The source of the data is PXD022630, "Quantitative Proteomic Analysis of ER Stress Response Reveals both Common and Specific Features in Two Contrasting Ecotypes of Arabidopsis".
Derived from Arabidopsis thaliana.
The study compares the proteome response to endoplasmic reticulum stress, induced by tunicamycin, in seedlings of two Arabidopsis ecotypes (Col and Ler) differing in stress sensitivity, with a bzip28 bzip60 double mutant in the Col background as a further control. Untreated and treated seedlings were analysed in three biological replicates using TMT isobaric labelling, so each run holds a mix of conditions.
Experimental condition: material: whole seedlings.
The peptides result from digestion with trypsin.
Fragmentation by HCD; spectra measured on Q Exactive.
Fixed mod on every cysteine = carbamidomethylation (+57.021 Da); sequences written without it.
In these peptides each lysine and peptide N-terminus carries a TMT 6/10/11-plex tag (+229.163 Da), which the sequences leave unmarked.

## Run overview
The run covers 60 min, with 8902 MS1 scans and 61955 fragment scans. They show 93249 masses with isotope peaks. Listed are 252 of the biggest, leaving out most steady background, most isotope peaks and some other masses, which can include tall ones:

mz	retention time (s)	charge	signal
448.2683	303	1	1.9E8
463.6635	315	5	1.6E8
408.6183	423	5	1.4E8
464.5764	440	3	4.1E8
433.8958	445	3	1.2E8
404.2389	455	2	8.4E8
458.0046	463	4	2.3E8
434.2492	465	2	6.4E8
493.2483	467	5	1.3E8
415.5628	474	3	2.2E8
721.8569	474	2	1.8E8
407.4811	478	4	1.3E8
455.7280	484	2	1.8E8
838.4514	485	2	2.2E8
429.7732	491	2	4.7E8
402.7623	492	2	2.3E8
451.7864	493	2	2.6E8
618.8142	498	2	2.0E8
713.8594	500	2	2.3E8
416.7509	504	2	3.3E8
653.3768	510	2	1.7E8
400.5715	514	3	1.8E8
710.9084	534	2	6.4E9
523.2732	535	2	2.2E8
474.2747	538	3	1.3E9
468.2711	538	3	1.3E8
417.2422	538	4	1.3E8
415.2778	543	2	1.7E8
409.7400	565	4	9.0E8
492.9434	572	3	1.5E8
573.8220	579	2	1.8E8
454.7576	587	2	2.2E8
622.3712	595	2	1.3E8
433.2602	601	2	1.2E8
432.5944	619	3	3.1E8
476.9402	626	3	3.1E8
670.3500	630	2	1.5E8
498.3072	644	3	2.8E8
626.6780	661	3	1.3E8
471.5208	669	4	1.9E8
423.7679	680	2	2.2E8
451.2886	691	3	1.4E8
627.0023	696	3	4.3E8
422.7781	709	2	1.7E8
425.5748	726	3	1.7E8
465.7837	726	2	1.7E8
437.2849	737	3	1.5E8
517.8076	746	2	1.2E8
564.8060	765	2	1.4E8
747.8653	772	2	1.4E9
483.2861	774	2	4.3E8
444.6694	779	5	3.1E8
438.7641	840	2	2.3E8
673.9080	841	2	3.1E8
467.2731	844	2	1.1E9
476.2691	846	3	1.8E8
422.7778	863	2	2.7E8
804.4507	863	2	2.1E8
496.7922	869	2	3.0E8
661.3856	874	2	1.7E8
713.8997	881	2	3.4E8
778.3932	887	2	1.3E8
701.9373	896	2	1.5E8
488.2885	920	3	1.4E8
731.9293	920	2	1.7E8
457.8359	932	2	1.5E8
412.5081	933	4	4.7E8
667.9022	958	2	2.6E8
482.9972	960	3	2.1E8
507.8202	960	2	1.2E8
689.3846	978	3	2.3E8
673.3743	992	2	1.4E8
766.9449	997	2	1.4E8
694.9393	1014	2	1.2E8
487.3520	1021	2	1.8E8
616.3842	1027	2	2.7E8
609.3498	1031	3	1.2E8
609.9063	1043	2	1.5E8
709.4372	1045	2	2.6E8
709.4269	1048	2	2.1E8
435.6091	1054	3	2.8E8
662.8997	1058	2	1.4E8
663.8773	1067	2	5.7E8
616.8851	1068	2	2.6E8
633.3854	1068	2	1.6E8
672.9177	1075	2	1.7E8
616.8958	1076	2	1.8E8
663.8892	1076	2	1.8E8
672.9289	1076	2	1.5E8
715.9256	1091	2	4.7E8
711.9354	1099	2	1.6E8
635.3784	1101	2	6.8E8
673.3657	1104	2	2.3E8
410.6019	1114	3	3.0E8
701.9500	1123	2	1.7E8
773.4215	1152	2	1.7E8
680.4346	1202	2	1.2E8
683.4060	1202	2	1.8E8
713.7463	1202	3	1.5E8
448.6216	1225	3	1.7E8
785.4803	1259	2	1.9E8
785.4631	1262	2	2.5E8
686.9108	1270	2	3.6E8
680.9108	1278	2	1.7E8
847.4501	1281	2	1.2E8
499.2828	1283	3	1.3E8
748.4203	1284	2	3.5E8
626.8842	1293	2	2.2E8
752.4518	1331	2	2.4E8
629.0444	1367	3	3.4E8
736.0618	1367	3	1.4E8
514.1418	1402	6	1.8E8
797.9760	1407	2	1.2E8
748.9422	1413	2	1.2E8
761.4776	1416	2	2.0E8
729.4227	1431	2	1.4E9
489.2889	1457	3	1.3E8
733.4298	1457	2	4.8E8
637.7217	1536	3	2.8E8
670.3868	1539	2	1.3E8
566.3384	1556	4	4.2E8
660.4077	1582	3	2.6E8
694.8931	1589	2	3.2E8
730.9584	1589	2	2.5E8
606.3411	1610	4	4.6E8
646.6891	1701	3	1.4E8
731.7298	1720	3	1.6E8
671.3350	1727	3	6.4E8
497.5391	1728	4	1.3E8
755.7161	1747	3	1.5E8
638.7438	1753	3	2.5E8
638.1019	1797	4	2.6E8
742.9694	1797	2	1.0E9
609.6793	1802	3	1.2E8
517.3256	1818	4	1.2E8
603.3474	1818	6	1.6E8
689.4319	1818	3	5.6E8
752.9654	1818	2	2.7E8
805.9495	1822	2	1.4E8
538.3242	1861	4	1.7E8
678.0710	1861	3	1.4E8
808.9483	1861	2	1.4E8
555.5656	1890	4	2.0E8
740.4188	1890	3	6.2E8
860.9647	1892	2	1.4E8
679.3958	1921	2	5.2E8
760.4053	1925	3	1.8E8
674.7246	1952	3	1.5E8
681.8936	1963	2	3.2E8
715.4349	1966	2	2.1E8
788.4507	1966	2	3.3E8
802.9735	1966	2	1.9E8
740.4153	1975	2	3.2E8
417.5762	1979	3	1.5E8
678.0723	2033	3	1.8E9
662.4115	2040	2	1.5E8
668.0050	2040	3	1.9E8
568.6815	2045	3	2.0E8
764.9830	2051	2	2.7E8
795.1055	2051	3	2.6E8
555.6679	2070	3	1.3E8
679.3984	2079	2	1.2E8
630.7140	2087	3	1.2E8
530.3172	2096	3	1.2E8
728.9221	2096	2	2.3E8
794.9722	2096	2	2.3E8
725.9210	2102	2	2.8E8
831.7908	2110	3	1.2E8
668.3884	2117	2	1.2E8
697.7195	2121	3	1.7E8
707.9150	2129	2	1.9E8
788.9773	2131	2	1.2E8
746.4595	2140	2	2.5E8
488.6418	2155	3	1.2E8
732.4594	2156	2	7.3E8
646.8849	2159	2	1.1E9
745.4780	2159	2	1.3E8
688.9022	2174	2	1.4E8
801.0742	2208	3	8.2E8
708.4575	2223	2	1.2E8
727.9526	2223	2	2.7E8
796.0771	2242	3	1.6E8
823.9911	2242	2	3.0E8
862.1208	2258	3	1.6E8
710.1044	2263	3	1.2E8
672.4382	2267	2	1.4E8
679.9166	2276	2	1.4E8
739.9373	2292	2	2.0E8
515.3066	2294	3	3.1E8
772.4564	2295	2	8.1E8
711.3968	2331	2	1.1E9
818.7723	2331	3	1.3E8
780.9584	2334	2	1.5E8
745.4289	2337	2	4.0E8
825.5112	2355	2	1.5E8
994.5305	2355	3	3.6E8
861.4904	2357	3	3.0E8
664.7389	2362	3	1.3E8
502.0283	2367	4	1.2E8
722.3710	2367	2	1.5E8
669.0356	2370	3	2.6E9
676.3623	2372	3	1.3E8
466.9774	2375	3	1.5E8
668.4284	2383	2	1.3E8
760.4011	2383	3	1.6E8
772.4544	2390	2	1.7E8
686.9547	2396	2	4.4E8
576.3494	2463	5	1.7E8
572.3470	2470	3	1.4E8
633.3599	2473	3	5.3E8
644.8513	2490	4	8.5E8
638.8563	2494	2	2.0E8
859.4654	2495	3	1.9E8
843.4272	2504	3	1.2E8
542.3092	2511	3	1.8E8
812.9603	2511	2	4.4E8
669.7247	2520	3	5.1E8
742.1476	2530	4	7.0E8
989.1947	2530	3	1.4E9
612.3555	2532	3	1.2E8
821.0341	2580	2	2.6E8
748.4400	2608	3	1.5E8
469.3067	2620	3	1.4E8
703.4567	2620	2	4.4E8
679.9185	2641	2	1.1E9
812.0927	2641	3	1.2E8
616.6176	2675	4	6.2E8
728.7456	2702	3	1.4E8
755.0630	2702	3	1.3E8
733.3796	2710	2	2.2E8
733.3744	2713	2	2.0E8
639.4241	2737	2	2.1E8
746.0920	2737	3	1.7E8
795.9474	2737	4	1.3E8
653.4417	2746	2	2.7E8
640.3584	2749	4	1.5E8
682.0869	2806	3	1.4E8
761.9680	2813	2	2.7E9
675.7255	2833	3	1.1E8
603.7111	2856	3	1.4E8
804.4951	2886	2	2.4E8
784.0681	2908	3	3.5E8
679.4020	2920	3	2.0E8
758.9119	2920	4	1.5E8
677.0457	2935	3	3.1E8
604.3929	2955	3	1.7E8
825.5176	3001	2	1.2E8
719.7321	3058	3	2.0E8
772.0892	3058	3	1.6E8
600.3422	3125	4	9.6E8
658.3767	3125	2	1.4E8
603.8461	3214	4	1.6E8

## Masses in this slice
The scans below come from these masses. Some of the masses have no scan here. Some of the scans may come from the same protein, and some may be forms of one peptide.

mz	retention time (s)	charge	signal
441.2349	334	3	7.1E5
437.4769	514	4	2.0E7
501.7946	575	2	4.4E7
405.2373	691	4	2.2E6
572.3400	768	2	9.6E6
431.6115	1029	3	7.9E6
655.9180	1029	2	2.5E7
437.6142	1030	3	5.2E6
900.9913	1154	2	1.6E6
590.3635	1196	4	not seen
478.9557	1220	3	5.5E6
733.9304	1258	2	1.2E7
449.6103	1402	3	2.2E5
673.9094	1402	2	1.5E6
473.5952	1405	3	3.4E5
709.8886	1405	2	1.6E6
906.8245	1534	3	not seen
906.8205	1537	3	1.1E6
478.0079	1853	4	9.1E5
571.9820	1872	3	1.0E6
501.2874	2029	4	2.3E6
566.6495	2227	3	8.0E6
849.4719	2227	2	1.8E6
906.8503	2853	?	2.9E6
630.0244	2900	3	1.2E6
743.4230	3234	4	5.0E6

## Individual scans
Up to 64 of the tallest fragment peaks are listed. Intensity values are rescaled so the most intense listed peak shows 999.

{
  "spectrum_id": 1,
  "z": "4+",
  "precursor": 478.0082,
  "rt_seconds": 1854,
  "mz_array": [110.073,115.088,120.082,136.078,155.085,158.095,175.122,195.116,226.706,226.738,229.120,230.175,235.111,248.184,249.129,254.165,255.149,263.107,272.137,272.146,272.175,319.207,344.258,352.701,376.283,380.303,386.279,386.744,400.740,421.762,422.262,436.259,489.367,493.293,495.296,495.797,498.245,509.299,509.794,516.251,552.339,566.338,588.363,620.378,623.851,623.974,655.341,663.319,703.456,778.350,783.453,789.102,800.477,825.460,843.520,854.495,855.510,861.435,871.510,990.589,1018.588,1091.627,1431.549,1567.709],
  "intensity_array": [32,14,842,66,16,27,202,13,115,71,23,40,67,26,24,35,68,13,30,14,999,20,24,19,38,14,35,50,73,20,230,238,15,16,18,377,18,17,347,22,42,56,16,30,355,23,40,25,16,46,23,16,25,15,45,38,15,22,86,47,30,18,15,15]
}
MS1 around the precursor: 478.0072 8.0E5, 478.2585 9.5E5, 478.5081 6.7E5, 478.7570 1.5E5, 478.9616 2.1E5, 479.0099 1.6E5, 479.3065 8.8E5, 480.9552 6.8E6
Peptide call: RPPGYAFLDFEDPR (99%)
Source protein: Serine/arginine-rich splicing factor RSZ22 (RSZ22, O81126)
Peak identities: imm F 120.082, imm Y 136.078, PG internal 155.085, y1-17 158.095, y1 175.122, PP internal 195.116, LD internal 229.120, cleaved tag 230.175, YA internal 235.111, y2-18 254.165, y2-17 255.149, DF internal 263.107, y2 272.175, b4^2 319.207, b1 386.279, b5^2 400.740, b6^2 436.259, y4-18 498.245, b7^2 509.794, y4 516.251, b8^2 566.338, b4-17 620.378, b9^2 623.851, y5 663.319, y6 778.350, b5-17 783.453, b5 800.477, a6 843.520, b6 871.510, a7 990.589, b7 1018.588

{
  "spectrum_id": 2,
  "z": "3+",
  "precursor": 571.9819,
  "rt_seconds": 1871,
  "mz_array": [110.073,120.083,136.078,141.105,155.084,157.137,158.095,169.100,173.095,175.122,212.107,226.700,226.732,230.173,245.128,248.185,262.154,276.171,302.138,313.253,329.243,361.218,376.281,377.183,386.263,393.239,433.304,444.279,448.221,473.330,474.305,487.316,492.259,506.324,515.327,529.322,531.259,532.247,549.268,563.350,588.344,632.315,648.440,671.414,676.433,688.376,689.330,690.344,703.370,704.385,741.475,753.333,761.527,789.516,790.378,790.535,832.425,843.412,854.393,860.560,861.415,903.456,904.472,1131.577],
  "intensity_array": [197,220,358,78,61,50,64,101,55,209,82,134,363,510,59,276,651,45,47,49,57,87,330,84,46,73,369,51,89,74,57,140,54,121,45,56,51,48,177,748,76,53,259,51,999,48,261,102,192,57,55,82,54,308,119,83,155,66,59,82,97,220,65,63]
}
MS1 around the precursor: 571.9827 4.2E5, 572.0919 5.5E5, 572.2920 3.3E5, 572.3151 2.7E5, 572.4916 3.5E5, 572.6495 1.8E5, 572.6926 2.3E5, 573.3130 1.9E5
Peptide call: YLGLLATGM(+15.99)TADSR (99%)
Source protein: Proteasome subunit alpha type-6-B (PAA2, O81147)
Peak identities: imm Y 136.078, AT-18 internal 155.084, y1-17 158.095, AT internal 173.095, y1 175.122, cleaved tag 230.173, y2-17 245.128, y2 262.154, y3 377.183, b1 393.239, y4 448.221, b2 506.324, y5-18 531.259, y5-17 532.247, y5 549.268, b3 563.350, y6-64 632.315, a4 648.440, b4 676.433, y7-64 689.330, y7-64 13C 690.344, y7 753.333, a5 761.527, b5 789.516, y8-64 790.378, y8 854.393, b6 860.560, y9-64 861.415

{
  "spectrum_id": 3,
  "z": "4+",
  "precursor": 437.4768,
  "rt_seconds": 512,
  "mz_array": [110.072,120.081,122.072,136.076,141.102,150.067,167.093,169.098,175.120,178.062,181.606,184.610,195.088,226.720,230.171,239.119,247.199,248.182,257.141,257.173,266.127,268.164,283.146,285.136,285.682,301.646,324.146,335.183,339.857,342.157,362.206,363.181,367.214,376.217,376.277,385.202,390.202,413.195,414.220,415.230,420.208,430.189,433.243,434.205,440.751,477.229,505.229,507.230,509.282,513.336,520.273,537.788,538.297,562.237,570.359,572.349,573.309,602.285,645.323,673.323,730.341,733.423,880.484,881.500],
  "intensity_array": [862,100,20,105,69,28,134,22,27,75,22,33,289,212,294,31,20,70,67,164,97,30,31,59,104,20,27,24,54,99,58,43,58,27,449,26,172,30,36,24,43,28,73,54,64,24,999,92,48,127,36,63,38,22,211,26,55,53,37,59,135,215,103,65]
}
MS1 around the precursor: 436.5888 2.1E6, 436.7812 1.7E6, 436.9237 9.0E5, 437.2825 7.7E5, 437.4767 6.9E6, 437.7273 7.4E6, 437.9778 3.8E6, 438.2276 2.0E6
Peptide call: CDPAGHFYGHK (90%)
Source protein: Proteasome subunit alpha type-6-B (PAA2, O81147) (or a close relative)
Peak identities: imm H 110.072, imm F 120.081, imm Y 136.076, PA-28 internal 141.102, GH-28 internal 167.093, PA internal 169.098, GH internal 195.088, cleaved tag 230.171, HF-28 internal 257.141, y2^2 257.173, AGH internal 266.127, HF internal 285.136, y3^2 285.682, y6^3 339.857, GHF internal 342.157, a1 362.206, PAGH internal 363.181, y4^2 367.214, y1 376.277, b1 390.202, AGHF internal 413.195, b6^2 434.205, y5^2 440.751, a2 477.229, b2 505.229, y6^2 509.282, y2 513.336, y7^2 537.788, y7^2 13C 538.297, y3 570.359, y8^2 573.309, b3 602.285, a4 645.323, b4 673.323, b5 730.341, y4 733.423, y5 880.484, y5 13C 881.500

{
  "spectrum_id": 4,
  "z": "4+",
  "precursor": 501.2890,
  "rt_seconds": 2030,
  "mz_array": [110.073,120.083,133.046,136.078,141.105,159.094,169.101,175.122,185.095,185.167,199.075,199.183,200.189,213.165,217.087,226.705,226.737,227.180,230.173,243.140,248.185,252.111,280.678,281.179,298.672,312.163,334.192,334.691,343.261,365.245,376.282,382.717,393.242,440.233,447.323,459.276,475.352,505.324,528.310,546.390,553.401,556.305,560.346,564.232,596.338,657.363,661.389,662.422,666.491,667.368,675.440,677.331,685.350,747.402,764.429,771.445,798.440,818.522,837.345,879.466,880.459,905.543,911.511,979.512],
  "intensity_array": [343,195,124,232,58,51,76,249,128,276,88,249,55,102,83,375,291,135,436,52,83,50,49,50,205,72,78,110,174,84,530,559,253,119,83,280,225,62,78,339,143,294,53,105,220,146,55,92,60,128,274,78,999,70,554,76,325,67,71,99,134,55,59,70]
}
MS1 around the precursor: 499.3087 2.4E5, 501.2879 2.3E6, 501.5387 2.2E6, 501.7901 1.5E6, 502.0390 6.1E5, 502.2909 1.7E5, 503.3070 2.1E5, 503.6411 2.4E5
Peptide call: YYEIILVDPAHNAVR (99%)
Source protein: Large ribosomal subunit protein eL15z (RPL15A, O23515) (or a close relative)
Peak identities: imm H 110.073, imm Y 136.078, PA-28 internal 141.105, PA internal 169.101, y1 175.122, LV-28 internal 185.167, II-28 internal 199.183, II-28 internal 13C 200.189, LV internal 213.165, II internal 227.180, cleaved tag 230.173, EI internal 243.140, HN internal 252.111, y5^2 298.672, VDP internal 312.163, y6^2 334.192, a1 365.245, y7^2 382.717, b1 393.242, y8^2 440.233, y4 459.276, a2 528.310, b2 556.305, y5 596.338, a3 657.363, y6 667.368, b3 685.350, y7-17 747.402, y7 764.429, b4 798.440, y8 879.466, b5 911.511

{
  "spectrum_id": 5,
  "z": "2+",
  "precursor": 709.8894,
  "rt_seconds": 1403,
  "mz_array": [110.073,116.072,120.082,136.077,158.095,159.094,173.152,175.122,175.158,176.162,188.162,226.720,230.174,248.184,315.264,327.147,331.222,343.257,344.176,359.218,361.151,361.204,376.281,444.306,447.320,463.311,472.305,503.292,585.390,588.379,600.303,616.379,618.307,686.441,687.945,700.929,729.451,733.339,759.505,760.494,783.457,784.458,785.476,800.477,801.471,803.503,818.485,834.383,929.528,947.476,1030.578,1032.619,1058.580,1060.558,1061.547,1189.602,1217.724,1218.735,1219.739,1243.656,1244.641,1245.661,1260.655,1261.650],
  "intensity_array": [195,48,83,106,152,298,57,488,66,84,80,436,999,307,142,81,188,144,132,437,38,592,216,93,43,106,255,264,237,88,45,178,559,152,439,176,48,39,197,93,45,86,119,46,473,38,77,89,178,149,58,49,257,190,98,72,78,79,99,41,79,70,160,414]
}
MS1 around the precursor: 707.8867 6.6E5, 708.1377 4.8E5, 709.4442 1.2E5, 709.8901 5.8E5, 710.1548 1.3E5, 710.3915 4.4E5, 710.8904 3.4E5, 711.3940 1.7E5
Peptide call: EILTDQEWR (99%)
Source protein: Chaperone DnaJ-domain superfamily protein (At5g22080, Q9C580)
Peak identities: y1-17 158.095, imm W 159.094, y1 175.122, cleaved tag 230.174, a1 331.222, y2-17 344.176, b1 359.218, y2 361.204, a2 444.306, b2 472.305, b3 585.390, y4-18 600.303, y4 618.307, b4 686.441, y5 733.339, b5-18 783.457, b5 801.471, y6 834.383, b6 929.528, y7 947.476, a7 1030.578, b7 1058.580, y8 1060.558, y8 13C 1061.547, b8 1244.641, b8 13C 1245.661

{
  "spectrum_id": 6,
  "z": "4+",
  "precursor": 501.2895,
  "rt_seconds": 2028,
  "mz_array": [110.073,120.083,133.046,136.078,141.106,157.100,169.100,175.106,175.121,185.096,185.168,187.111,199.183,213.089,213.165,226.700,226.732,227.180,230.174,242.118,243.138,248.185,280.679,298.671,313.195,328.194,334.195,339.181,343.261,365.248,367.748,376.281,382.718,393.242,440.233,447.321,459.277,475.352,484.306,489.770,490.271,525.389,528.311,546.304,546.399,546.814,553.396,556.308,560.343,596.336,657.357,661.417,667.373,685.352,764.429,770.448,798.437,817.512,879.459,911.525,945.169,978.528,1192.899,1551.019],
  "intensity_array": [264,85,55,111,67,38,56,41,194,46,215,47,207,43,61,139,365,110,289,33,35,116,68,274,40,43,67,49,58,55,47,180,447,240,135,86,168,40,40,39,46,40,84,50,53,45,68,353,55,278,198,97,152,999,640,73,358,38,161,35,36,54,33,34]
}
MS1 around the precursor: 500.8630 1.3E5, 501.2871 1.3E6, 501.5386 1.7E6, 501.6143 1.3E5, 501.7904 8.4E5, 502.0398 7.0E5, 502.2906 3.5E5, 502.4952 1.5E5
Same precursor as scan 4 and at about the same time. Shared peaks include that scan's y5, y5^2, y6, y6^2, y7, y7^2, y8 and y8^2.
Peptide call: YYEIILVDPAHNAVR (99%)
Source protein: Large ribosomal subunit protein eL15z (RPL15A, O23515) (or a close relative)
Peak identities: imm H 110.073, imm Y 136.078, PA-28 internal 141.106, PA internal 169.100, y1 175.121, DP-28 internal 185.096, LV-28 internal 185.168, II-28 internal 199.183, DP internal 213.089, LV internal 213.165, II internal 227.180, cleaved tag 230.174, EI internal 243.138, y5^2 298.671, LVD internal 328.194, y6^2 334.195, a1 365.248, y7^2 382.718, b1 393.242, y8^2 440.233, y4 459.277, y9^2 489.770, y9^2 13C 490.271, a2 528.311, y10^2 546.304, y10^2 13C 546.814, b2 556.308, y5 596.336, a3 657.357, y6 667.373, b3 685.352, y7 764.429, a4 770.448, b4 798.437, y8 879.459, b5 911.525, y9 978.528

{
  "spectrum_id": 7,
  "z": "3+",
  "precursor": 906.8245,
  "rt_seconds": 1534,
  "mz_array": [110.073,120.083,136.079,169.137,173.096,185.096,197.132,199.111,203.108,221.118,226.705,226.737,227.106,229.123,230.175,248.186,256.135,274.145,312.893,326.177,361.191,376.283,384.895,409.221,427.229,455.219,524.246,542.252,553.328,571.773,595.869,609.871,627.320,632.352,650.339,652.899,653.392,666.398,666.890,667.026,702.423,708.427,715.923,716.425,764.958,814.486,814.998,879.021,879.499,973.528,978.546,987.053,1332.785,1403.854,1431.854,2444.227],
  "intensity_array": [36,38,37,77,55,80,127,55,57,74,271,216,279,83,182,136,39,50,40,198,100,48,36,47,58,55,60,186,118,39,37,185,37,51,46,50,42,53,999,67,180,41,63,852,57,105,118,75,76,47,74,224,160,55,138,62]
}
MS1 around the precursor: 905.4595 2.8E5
Peptide call: EKNTSSLNVPVETDPEVEATT (90%)
Source protein: hypothetical protein (AT9943_LOCUS19327, A0A7G2FF25)
Peak identities: VP-28 internal 169.137, AT internal 173.096, VP internal 197.132, PE-28 internal 199.111, y2-18 203.108, y2 221.118, PE internal 227.106, VE internal 229.123, cleaved tag 230.175, y3-18 274.145, PVE internal 326.177, PVET internal 427.229, PEVE internal 455.219, PVETD internal 542.252, b6^2 553.328, b7^2 609.871, PEVEAT internal 627.320, b8^2 666.890, b9^2 716.425, b10^2 764.958, b11^2 814.486, b11^2 13C 814.998, b12^2 879.021, b14-17^2 978.546, b14^2 987.053, b8 1332.785, a9 1403.854, b9 1431.854

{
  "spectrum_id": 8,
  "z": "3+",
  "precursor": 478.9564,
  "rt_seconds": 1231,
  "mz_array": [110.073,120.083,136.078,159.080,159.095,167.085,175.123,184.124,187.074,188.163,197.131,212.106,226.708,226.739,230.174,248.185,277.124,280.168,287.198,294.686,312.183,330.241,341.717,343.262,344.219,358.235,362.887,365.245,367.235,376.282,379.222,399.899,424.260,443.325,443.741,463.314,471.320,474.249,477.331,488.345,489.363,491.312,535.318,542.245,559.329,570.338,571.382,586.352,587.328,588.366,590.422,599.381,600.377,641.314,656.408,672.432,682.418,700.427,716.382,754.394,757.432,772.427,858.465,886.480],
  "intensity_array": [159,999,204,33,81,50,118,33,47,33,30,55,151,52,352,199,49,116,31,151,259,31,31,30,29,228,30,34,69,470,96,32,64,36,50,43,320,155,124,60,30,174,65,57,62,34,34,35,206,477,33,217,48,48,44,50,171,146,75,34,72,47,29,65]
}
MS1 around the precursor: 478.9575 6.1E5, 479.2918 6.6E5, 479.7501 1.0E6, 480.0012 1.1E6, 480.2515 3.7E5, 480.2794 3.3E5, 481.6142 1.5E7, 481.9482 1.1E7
Peptide call: GAIQTFPDK (99%)
Source protein: At2g43770 (At2g43770, O22826)
Peak identities: imm F 120.083, cleaved tag 230.174, b1 287.198, y3^2 294.686, a2 330.241, b2 358.235, y1 376.282, a3 443.325, b3 471.320, QTFP internal 474.249, y2 491.312, a4 571.382, y3 588.366, b4 599.381, b4 13C 600.377, a5 672.432, b5-18 682.418, b5 700.427

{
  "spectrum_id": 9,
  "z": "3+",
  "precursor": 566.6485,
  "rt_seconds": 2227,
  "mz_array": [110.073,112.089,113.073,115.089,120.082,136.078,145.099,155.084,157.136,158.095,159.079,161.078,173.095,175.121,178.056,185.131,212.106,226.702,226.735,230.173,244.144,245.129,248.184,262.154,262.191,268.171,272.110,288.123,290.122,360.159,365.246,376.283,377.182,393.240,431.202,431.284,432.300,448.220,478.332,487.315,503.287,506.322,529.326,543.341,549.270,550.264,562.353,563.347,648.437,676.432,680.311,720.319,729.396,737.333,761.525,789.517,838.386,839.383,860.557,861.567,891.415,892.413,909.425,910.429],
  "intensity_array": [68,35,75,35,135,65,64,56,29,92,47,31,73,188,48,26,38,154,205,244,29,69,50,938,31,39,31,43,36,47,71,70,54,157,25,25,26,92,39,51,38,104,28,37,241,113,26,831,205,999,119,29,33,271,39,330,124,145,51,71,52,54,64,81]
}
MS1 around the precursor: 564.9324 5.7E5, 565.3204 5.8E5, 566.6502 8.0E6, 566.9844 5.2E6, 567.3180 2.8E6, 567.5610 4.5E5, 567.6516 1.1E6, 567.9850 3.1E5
Compared with scan 2, the neutral mass is about 16.00 Da lighter. Recurring here: that scan's b4, b5, b6, y1, y2, y3, y4 and y5. Moved by the same mass: that scan's y7 to 737.333, y8 to 838.386.
Peptide call: YLGLLATGMTADSR (99%)
Source protein: Proteasome subunit alpha type-6-B (PAA2, O81147)
Peak identities: imm R-17 112.089, imm Y 136.078, AT-28 internal 145.099, AT-18 internal 155.084, LA-28 internal 157.136, y1-17 158.095, TG internal 159.079, AT internal 173.095, y1 175.121, LA internal 185.131, cleaved tag 230.173, y2-18 244.144, y2-17 245.129, y2 262.154, TGM-18 internal 272.110, TAD internal 288.123, TGM internal 290.122, y3-17 360.159, a1 365.246, y3 377.182, b1 393.240, y4 448.220, a2 478.332, b2 506.322, y5 549.270, y5 13C 550.264, b3 563.347, a4 648.437, b4 676.432, y6 680.311, y7 737.333, a5 761.525, b5 789.517, y8 838.386, b6 860.557, y9-18 891.415, y9-18 13C 892.413, y9 909.425

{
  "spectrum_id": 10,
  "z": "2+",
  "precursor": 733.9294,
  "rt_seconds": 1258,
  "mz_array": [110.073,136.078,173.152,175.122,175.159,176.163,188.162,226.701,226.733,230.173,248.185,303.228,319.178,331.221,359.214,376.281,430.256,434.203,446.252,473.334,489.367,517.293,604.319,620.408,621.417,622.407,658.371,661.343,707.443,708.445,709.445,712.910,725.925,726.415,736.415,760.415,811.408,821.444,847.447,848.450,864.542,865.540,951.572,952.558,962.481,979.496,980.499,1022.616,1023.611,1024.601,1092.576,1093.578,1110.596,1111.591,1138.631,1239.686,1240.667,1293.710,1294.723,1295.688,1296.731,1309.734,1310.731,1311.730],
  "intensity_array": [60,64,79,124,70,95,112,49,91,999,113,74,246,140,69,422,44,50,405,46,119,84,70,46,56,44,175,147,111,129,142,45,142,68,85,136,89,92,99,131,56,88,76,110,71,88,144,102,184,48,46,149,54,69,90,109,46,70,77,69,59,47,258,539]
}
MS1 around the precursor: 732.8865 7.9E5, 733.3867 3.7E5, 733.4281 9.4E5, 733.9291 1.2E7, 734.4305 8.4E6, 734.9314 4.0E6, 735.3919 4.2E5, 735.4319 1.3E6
Peptide call: TDASGVSMLK (99%)
Source protein: Nucleic acid-binding, OB-fold-like protein (F24G16.250, Q9M1X8)
Peak identities: cleaved tag 230.173, a1 303.228, b1 331.221, y1 376.281, b2 446.252, y2 489.367, b3 517.293, b4 604.319, y3 620.408, b5 661.343, y4 707.443, b6 760.415, b7 847.447

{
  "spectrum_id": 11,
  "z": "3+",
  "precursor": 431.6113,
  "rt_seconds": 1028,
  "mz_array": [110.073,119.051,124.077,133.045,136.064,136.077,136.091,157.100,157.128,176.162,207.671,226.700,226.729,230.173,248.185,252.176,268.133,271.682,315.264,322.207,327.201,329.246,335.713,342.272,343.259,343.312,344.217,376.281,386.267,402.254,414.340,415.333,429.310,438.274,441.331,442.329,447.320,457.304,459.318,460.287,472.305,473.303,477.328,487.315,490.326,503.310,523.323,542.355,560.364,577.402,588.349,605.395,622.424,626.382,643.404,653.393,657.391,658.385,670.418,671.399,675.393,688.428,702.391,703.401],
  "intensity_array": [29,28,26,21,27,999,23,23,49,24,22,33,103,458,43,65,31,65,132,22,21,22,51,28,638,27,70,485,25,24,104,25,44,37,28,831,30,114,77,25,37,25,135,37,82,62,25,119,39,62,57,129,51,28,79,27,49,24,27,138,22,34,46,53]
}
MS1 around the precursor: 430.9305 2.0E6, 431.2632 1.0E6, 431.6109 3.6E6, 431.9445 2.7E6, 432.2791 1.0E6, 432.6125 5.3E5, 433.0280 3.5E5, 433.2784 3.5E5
Peptide call: LVYQT(-18.01)TK (85%)
Source protein: Large ribosomal subunit protein eL34z (RPL34A, Q42351)
Peak identities: imm Y 136.077, cleaved tag 230.173, y3-18^2 271.682, a1 315.264, y4-18^2 335.713, b1 343.259, y1 376.281, b2 442.329, y2-18 459.318, y2 477.328, y3-18 542.355, y3 560.364, a3 577.402, b3 605.395, y4-18 670.418, y4-17 671.399, y4 688.428

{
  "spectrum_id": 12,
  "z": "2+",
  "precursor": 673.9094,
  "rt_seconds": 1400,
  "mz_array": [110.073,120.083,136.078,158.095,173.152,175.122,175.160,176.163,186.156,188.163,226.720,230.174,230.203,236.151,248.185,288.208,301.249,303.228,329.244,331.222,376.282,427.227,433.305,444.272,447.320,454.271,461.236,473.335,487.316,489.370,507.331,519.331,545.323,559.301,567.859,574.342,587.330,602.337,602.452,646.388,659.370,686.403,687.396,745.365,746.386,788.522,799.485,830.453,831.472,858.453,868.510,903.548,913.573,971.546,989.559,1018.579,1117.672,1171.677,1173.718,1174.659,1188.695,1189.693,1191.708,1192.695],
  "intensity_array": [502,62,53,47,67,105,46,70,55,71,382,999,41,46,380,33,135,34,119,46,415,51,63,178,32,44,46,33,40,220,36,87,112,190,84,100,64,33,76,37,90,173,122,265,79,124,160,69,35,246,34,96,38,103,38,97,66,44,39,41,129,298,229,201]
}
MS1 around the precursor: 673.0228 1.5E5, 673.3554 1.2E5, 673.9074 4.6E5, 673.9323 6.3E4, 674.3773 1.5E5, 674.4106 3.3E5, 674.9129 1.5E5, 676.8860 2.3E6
Peptide call: VDDDAILK (99%)
Source protein: Chaperone DnaJ-domain superfamily protein (At5g22080, Q9C580)
Peak identities: cleaved tag 230.174, a1 301.249, b1 329.244, y1 376.282, b2 444.272, y2 489.370, b3 559.301, y3 602.452, b5 745.365, y5 788.522, a6 830.453, b6 858.453, y6 903.548, b7 971.546, y7 1018.579

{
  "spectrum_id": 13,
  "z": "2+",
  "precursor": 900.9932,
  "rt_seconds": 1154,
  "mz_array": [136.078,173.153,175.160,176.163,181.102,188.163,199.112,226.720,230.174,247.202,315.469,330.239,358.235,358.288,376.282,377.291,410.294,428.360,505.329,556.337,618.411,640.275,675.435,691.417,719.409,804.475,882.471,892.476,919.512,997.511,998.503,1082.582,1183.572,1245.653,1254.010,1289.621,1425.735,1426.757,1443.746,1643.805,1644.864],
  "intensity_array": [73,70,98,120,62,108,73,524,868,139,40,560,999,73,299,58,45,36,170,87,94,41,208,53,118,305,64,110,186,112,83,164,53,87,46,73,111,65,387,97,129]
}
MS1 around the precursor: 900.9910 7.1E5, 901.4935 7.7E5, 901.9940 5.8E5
Peptide call: QPTYYDEGLEK (99%)
Source protein: hypothetical protein (AT9943_LOCUS19327, A0A7G2FF25)
Peak identities: imm Y 136.078, PT-18 internal 181.102, PT internal 199.112, cleaved tag 230.174, a1 330.239, b1 358.235, y1 376.282, y1 13C 377.291, y2 505.329, b3 556.337, y3 618.411, PTYYD internal 640.275, y4 675.435, a4 691.417, b4 719.409, y5 804.475, b5 882.471, p-17^2 892.476, y6 919.512, b6 997.511, b6 13C 998.503, y7 1082.582, b8 1183.572, y8 1245.653, y10-18 1425.735, y10-18 13C 1426.757, y10 1443.746

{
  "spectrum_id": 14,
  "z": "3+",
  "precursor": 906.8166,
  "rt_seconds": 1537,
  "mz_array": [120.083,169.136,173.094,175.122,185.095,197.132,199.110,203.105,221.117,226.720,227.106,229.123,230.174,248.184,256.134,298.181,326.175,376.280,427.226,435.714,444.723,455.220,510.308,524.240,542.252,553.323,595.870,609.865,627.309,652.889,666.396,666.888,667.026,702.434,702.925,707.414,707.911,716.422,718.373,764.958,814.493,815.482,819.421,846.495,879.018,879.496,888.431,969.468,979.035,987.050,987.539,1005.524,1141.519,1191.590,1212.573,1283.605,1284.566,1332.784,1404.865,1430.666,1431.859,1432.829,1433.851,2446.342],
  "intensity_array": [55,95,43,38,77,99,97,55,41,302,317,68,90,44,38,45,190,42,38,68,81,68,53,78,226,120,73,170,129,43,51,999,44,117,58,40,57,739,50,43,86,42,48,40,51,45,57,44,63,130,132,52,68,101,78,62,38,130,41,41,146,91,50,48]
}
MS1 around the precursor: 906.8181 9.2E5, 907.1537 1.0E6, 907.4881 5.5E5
Same precursor as scan 7 and at about the same time. The peaks in common include scan 7's b8^2, b9, b9^2, b10^2, b11^2, b12^2, b14^2 and y2.
Peptide call: EKNTSSLNVPVETDPEVEATT (90%)
Source protein: hypothetical protein (AT9943_LOCUS19327, A0A7G2FF25)
Peak identities: VP-28 internal 169.136, AT internal 173.094, VP internal 197.132, PE-28 internal 199.110, y2-18 203.105, y2 221.117, PE internal 227.106, VE internal 229.123, cleaved tag 230.174, PVE internal 326.175, PVET internal 427.226, PEVE internal 455.220, PVETD internal 542.252, b6^2 553.323, b7^2 609.865, b8^2 666.888, b9-18^2 707.414, b9-17^2 707.911, b9^2 716.422, b10^2 764.958, b11^2 814.493, b12^2 879.018, b14^2 987.050, b14^2 13C 987.539, b8 1332.784, b9 1431.859
Probably mixed in: EGTSNTSVEGVFAAGDVQDHEWR [z=3] - y1 175.122, y4 627.309, b5 718.373, b6 819.421, y7 969.468, b8 1005.524, y9 1141.519, b10 1191.590, y10 1212.573, y11 1283.605, y12 1430.666

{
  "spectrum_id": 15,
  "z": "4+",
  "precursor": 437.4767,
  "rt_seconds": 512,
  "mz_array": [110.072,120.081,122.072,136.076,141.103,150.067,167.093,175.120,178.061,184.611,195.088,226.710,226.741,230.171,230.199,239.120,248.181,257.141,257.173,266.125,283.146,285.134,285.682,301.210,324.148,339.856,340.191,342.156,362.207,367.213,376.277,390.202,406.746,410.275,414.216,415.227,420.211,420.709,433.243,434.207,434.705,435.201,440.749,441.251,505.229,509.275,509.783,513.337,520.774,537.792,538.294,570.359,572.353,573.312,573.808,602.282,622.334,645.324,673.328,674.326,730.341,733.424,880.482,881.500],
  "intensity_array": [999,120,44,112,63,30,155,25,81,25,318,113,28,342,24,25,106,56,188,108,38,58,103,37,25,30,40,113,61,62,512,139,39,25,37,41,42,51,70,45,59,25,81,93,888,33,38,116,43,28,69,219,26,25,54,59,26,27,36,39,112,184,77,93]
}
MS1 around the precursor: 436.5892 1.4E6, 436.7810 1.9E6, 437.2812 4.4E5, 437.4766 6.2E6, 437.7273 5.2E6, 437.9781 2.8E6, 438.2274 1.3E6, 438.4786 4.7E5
The same precursor as scan 3 and at about the same time. Shared peaks include that scan's y4, y4^2, y5, y5^2, y6^2, y6^3, y7^2 and y8^2.
Peptide call: CDPAGHFYGHK (90%)
Source protein: Proteasome subunit alpha type-6-B (PAA2, O81147) (or a close relative)
Peak identities: imm H 110.072, imm F 120.081, imm Y 136.076, GH-28 internal 167.093, GH internal 195.088, cleaved tag 230.171, HF-28 internal 257.141, y2^2 257.173, AGH internal 266.125, HF internal 285.134, y3^2 285.682, y6^3 339.856, GHF internal 342.156, a1 362.207, y4^2 367.213, y1 376.277, b1 390.202, b6^2 434.207, y5^2 440.749, b2 505.229, y6^2 509.275, y6^2 13C 509.783, y2 513.337, y7^2 537.792, y3 570.359, y8^2 573.312, b3 602.282, a4 645.324, b4 673.328, b5 730.341, y4 733.424, y5 880.482

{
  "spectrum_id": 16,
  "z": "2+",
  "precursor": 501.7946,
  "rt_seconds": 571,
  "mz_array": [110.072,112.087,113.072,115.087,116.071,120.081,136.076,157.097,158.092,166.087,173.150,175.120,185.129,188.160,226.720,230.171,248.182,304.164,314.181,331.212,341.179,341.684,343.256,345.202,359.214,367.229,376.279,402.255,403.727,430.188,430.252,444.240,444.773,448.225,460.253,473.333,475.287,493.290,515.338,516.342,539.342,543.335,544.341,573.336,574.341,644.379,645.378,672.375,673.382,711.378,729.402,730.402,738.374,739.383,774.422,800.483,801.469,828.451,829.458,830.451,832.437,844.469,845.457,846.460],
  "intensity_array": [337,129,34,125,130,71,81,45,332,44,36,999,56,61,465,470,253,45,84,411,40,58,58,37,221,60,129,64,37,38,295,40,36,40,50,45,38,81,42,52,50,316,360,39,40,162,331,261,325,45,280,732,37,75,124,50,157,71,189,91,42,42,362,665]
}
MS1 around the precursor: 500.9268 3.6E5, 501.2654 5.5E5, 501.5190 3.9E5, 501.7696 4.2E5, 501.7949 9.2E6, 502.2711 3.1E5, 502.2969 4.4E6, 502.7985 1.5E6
Peptide call: EALEGVR (90%)
Source protein: Diaminopimelate decarboxylase 2, chloroplastic (LYSA2, Q94A94)
Peak identities: imm R-17 112.087, y1-17 158.092, y1 175.120, cleaved tag 230.171, y3-17 314.181, y3 331.212, b1 359.214, a2 402.255, b2 430.252, y4 460.253, a3 515.338, b3 543.335, y5 573.336, y6 644.379, b4 672.375, b5 729.402

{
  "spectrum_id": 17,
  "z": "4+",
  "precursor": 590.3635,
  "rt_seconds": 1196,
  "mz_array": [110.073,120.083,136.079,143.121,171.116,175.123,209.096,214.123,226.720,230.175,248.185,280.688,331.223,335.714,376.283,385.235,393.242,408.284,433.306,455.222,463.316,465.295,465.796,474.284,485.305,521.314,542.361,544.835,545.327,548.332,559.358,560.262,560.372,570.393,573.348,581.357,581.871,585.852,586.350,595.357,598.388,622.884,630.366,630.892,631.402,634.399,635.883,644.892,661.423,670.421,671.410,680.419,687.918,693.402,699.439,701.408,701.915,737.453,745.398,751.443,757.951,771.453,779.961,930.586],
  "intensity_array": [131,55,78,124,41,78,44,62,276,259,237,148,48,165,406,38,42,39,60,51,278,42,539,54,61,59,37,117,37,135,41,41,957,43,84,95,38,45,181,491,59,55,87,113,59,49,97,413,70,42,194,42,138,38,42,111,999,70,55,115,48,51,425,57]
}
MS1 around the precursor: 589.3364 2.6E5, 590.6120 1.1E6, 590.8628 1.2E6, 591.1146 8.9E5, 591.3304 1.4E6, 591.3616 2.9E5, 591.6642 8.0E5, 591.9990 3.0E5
Peptide call: EKVNGTTVNVGIQPSK (90%)
Source protein: Large ribosomal subunit protein uL24z (RPL26A, P51414)
Peak identities: cleaved tag 230.175, y3^2 280.688, a1 331.223, y4-18^2 335.714, y1 376.283, b3^2 408.284, y2 463.316, b4^2 465.295, b5-17^2 485.305, y3-18 542.361, y3 560.372, y9^2 585.852, b7-17^2 586.350, b8-17^2 635.883, y4-18 670.421, y4-17 671.410, b2-17 699.439, b9^2 701.408

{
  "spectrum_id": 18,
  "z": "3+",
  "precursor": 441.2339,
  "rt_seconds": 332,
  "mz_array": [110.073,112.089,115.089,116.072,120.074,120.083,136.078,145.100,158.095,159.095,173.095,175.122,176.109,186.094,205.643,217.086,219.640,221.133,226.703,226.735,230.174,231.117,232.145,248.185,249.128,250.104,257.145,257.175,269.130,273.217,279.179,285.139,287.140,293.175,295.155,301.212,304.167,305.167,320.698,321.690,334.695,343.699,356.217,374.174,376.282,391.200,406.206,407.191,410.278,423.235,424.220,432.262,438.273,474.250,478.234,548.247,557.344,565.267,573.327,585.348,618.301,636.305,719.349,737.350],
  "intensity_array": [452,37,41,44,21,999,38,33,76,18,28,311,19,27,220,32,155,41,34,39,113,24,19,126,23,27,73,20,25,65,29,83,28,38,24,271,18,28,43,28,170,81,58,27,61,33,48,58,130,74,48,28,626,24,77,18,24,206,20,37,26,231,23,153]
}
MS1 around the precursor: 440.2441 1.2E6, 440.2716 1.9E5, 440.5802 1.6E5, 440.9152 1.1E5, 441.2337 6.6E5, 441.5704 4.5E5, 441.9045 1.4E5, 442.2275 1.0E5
Peptide call: AHFTASSSER (99%)
Source protein: Large ribosomal subunit protein uL24z (RPL26A, P51414)
Peak identities: imm H 110.073, imm R-17 112.089, imm F 120.083, TA-28 internal 145.100, y1-17 158.095, y1-17 13C 159.095, TA internal 173.095, y1 175.122, SE internal 217.086, b2^2 219.640, FT-28 internal 221.133, cleaved tag 230.174, FT-18 internal 231.117, FT internal 249.128, HF-28 internal 257.145, a1 273.217, HF internal 285.139, y2-17 287.140, b3^2 293.175, b1 301.212, y2 304.167, b4-18^2 334.695, b4^2 343.699, y3-17 374.174, y3 391.200, a2 410.278, b2 438.273, y4 478.234, a3 557.344, y5 565.267, b3 585.348, y6 636.305, y7-18 719.349, y7 737.350

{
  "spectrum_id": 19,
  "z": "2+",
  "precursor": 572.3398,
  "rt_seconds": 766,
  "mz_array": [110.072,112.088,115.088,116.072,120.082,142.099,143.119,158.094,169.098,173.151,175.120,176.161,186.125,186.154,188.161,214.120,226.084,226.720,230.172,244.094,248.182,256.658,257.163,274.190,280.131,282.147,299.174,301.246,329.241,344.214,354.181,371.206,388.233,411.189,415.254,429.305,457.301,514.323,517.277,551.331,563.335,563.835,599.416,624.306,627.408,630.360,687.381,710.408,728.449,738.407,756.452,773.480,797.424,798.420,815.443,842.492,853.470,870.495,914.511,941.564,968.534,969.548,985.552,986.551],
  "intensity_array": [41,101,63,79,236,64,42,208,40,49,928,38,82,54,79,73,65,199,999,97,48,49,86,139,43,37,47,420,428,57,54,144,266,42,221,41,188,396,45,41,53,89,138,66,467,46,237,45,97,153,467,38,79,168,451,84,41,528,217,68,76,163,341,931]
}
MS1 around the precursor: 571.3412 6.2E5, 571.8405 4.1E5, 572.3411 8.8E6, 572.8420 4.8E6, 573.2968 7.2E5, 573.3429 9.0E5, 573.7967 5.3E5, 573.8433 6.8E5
Peptide call: VQGLENVR (90%)
Source protein: UVB-resistance protein-like (Q8LEY9)
Peak identities: imm R-17 112.088, y1-17 158.094, y1 175.120, NV-28 internal 186.125, NV internal 214.120, EN-18 internal 226.084, cleaved tag 230.172, EN internal 244.094, y2-17 257.163, y2 274.190, QGL internal 299.174, a1 301.246, b1 329.241, y3-17 371.206, y3 388.233, a2 429.305, b2 457.301, b3 514.323, y4 517.277, p-18^2 563.335, p-17^2 563.835, a4 599.416, b4 627.408, y5 630.360, y6 687.381, a5 728.449, b5 756.452, y7-17 798.420, y7 815.443, a6 842.492, b6-17 853.470, b6 870.495

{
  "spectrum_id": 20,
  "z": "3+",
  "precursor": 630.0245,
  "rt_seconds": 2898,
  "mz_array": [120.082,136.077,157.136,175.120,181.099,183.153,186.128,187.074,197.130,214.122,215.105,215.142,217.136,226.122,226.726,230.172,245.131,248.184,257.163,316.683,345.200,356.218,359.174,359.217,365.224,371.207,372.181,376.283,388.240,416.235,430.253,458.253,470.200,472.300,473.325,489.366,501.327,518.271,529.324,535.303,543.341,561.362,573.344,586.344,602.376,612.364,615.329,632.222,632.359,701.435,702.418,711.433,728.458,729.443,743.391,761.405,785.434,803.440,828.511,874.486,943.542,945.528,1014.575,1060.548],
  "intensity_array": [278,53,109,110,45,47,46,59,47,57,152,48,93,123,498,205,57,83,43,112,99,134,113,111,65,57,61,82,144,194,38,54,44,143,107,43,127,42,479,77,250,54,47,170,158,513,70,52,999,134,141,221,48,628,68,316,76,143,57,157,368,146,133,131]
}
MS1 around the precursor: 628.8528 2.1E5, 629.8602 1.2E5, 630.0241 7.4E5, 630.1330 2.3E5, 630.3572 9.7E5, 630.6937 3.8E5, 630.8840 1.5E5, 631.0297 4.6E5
Peptide call: ELASVVDALEPFNVR (99%)
Source protein: UVB-resistance protein-like (Q8LEY9)
Peak identities: imm F 120.082, y1 175.120, NV-28 internal 186.128, DA internal 187.074, NV internal 214.122, VD internal 215.105, PF-28 internal 217.136, cleaved tag 230.172, PF internal 245.131, y2-17 257.163, y5^2 316.683, PFN internal 359.174, b1 359.217, y3-17 371.207, y3 388.240, b2 472.300, y4-17 518.271, y4 535.303, b3 543.341, b4-18 612.364, y5-17 615.329, y5 632.359, b5-18 711.433, b5 729.443, y6-18 743.391, y6 761.405, b6 828.511, y7 874.486, b7 943.542, y8 945.528, b8 1014.575, y9 1060.548

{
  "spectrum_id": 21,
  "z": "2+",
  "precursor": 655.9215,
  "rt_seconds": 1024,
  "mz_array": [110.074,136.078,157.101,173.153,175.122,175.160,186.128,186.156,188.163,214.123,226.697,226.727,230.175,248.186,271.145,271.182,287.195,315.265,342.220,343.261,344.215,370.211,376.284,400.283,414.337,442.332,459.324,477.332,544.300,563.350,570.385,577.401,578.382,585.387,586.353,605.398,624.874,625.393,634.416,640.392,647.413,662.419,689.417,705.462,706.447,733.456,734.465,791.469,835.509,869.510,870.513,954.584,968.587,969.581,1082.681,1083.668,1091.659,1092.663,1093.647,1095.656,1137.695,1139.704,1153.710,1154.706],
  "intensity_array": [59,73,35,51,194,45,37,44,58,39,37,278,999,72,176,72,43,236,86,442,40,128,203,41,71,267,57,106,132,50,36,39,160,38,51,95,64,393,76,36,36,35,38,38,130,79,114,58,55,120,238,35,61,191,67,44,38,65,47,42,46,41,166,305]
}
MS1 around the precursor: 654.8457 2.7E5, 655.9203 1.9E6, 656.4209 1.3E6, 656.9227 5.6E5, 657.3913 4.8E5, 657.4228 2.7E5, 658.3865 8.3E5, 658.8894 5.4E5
Against scan 11, this peptide measures about 18.02 Da heavier. Shared peaks include that scan's b1, b2, b3, y1 and y2. Shifted by that mass: that scan's y3 to 578.382, y4 to 706.447.
Peptide call: LVYQTTK (99%)
Source protein: Large ribosomal subunit protein eL34z (RPL34A, Q42351)
Peak identities: imm Y 136.078, cleaved tag 230.175, a1 315.265, b1 343.261, y1 376.284, a2 414.337, b2 442.332, y2-18 459.324, y2 477.332, a3 577.401, y3 578.382, b3 605.398, p-17^2 647.413, y4-17 689.417, a4 705.462, y4 706.447, b4 733.456, y5 869.510, y6 968.587

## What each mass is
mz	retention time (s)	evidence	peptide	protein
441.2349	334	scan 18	AHFTASSSER	RPL26A
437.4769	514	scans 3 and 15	CDPAGHFYGHK	PAA2 (or a close relative)
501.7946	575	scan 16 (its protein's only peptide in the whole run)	EALEGVR	LYSA2 (rests on one peptide)
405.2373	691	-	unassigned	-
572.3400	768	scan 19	VQGLENVR	UVB-resistance protein-like (Q8LEY9)
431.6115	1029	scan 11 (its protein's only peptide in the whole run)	LVYQT(-18.01)TK	RPL34A (rests on one peptide)
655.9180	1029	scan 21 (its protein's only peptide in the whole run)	LVYQTTK	RPL34A (rests on one peptide)
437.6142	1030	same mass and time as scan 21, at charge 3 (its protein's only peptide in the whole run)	LVYQTTK	RPL34A (rests on one peptide)
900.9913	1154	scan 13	QPTYYDEGLEK	hypothetical protein (A0A7G2FF25)
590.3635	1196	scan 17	EKVNGTTVNVGIQPSK	RPL26A
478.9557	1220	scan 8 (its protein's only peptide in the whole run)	GAIQTFPDK	At2g43770 (O22826) (rests on one peptide)
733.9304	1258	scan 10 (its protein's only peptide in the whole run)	TDASGVSMLK	F24G16.250 (rests on one peptide)
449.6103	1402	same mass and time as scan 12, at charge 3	VDDDAILK	Chaperone DnaJ-domain superfamily protein (Q9C580)
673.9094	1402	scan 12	VDDDAILK	Chaperone DnaJ-domain superfamily protein (Q9C580)
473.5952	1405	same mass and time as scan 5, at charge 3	EILTDQEWR	Chaperone DnaJ-domain superfamily protein (Q9C580)
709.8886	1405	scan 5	EILTDQEWR	Chaperone DnaJ-domain superfamily protein (Q9C580)
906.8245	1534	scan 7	EKNTSSLNVPVETDPEVEATT	hypothetical protein (A0A7G2FF25)
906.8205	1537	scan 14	EKNTSSLNVPVETDPEVEATT	hypothetical protein (A0A7G2FF25)
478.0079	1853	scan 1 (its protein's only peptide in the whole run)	RPPGYAFLDFEDPR	RSZ22 (rests on one peptide)
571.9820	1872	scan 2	YLGLLATGM(+15.99)TADSR	PAA2
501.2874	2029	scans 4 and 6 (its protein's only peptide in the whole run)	YYEIILVDPAHNAVR	RPL15A (or a close relative) (rests on one peptide)
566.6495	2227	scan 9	YLGLLATGMTADSR	PAA2
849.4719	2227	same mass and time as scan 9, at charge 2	YLGLLATGMTADSR	PAA2
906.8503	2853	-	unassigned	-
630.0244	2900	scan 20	ELASVVDALEPFNVR	UVB-resistance protein-like (Q8LEY9)
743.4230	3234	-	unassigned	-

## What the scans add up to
- Scans 2, 3, 9 and 15: 2 peptides of Proteasome subunit alpha type-6-B (PAA2, O81147). These scans cover residues 75-88 and 154-164 of its 246 residues. 1 of the peptides could also come from a close relative.
- Scans 5 and 12: 2 peptides of Chaperone DnaJ-domain superfamily protein (At5g22080, Q9C580). These scans cover residues 6-13 and 154-162 of its 246 residues.
- Scans 7, 13 and 14: 2 peptides of hypothetical protein (AT9943_LOCUS19327, A0A7G2FF25). These scans cover residues 1367-1377 and 1404-1424 of its 1424 residues.
- Scans 17 and 18: 2 peptides of Large ribosomal subunit protein uL24z (RPL26A, P51414). These scans cover residues 17-26 and 87-102 of its 146 residues.
- Scans 19 and 20: 2 peptides of UVB-resistance protein-like (Q8LEY9). These scans cover residues 27-41 and 192-199 of its 396 residues.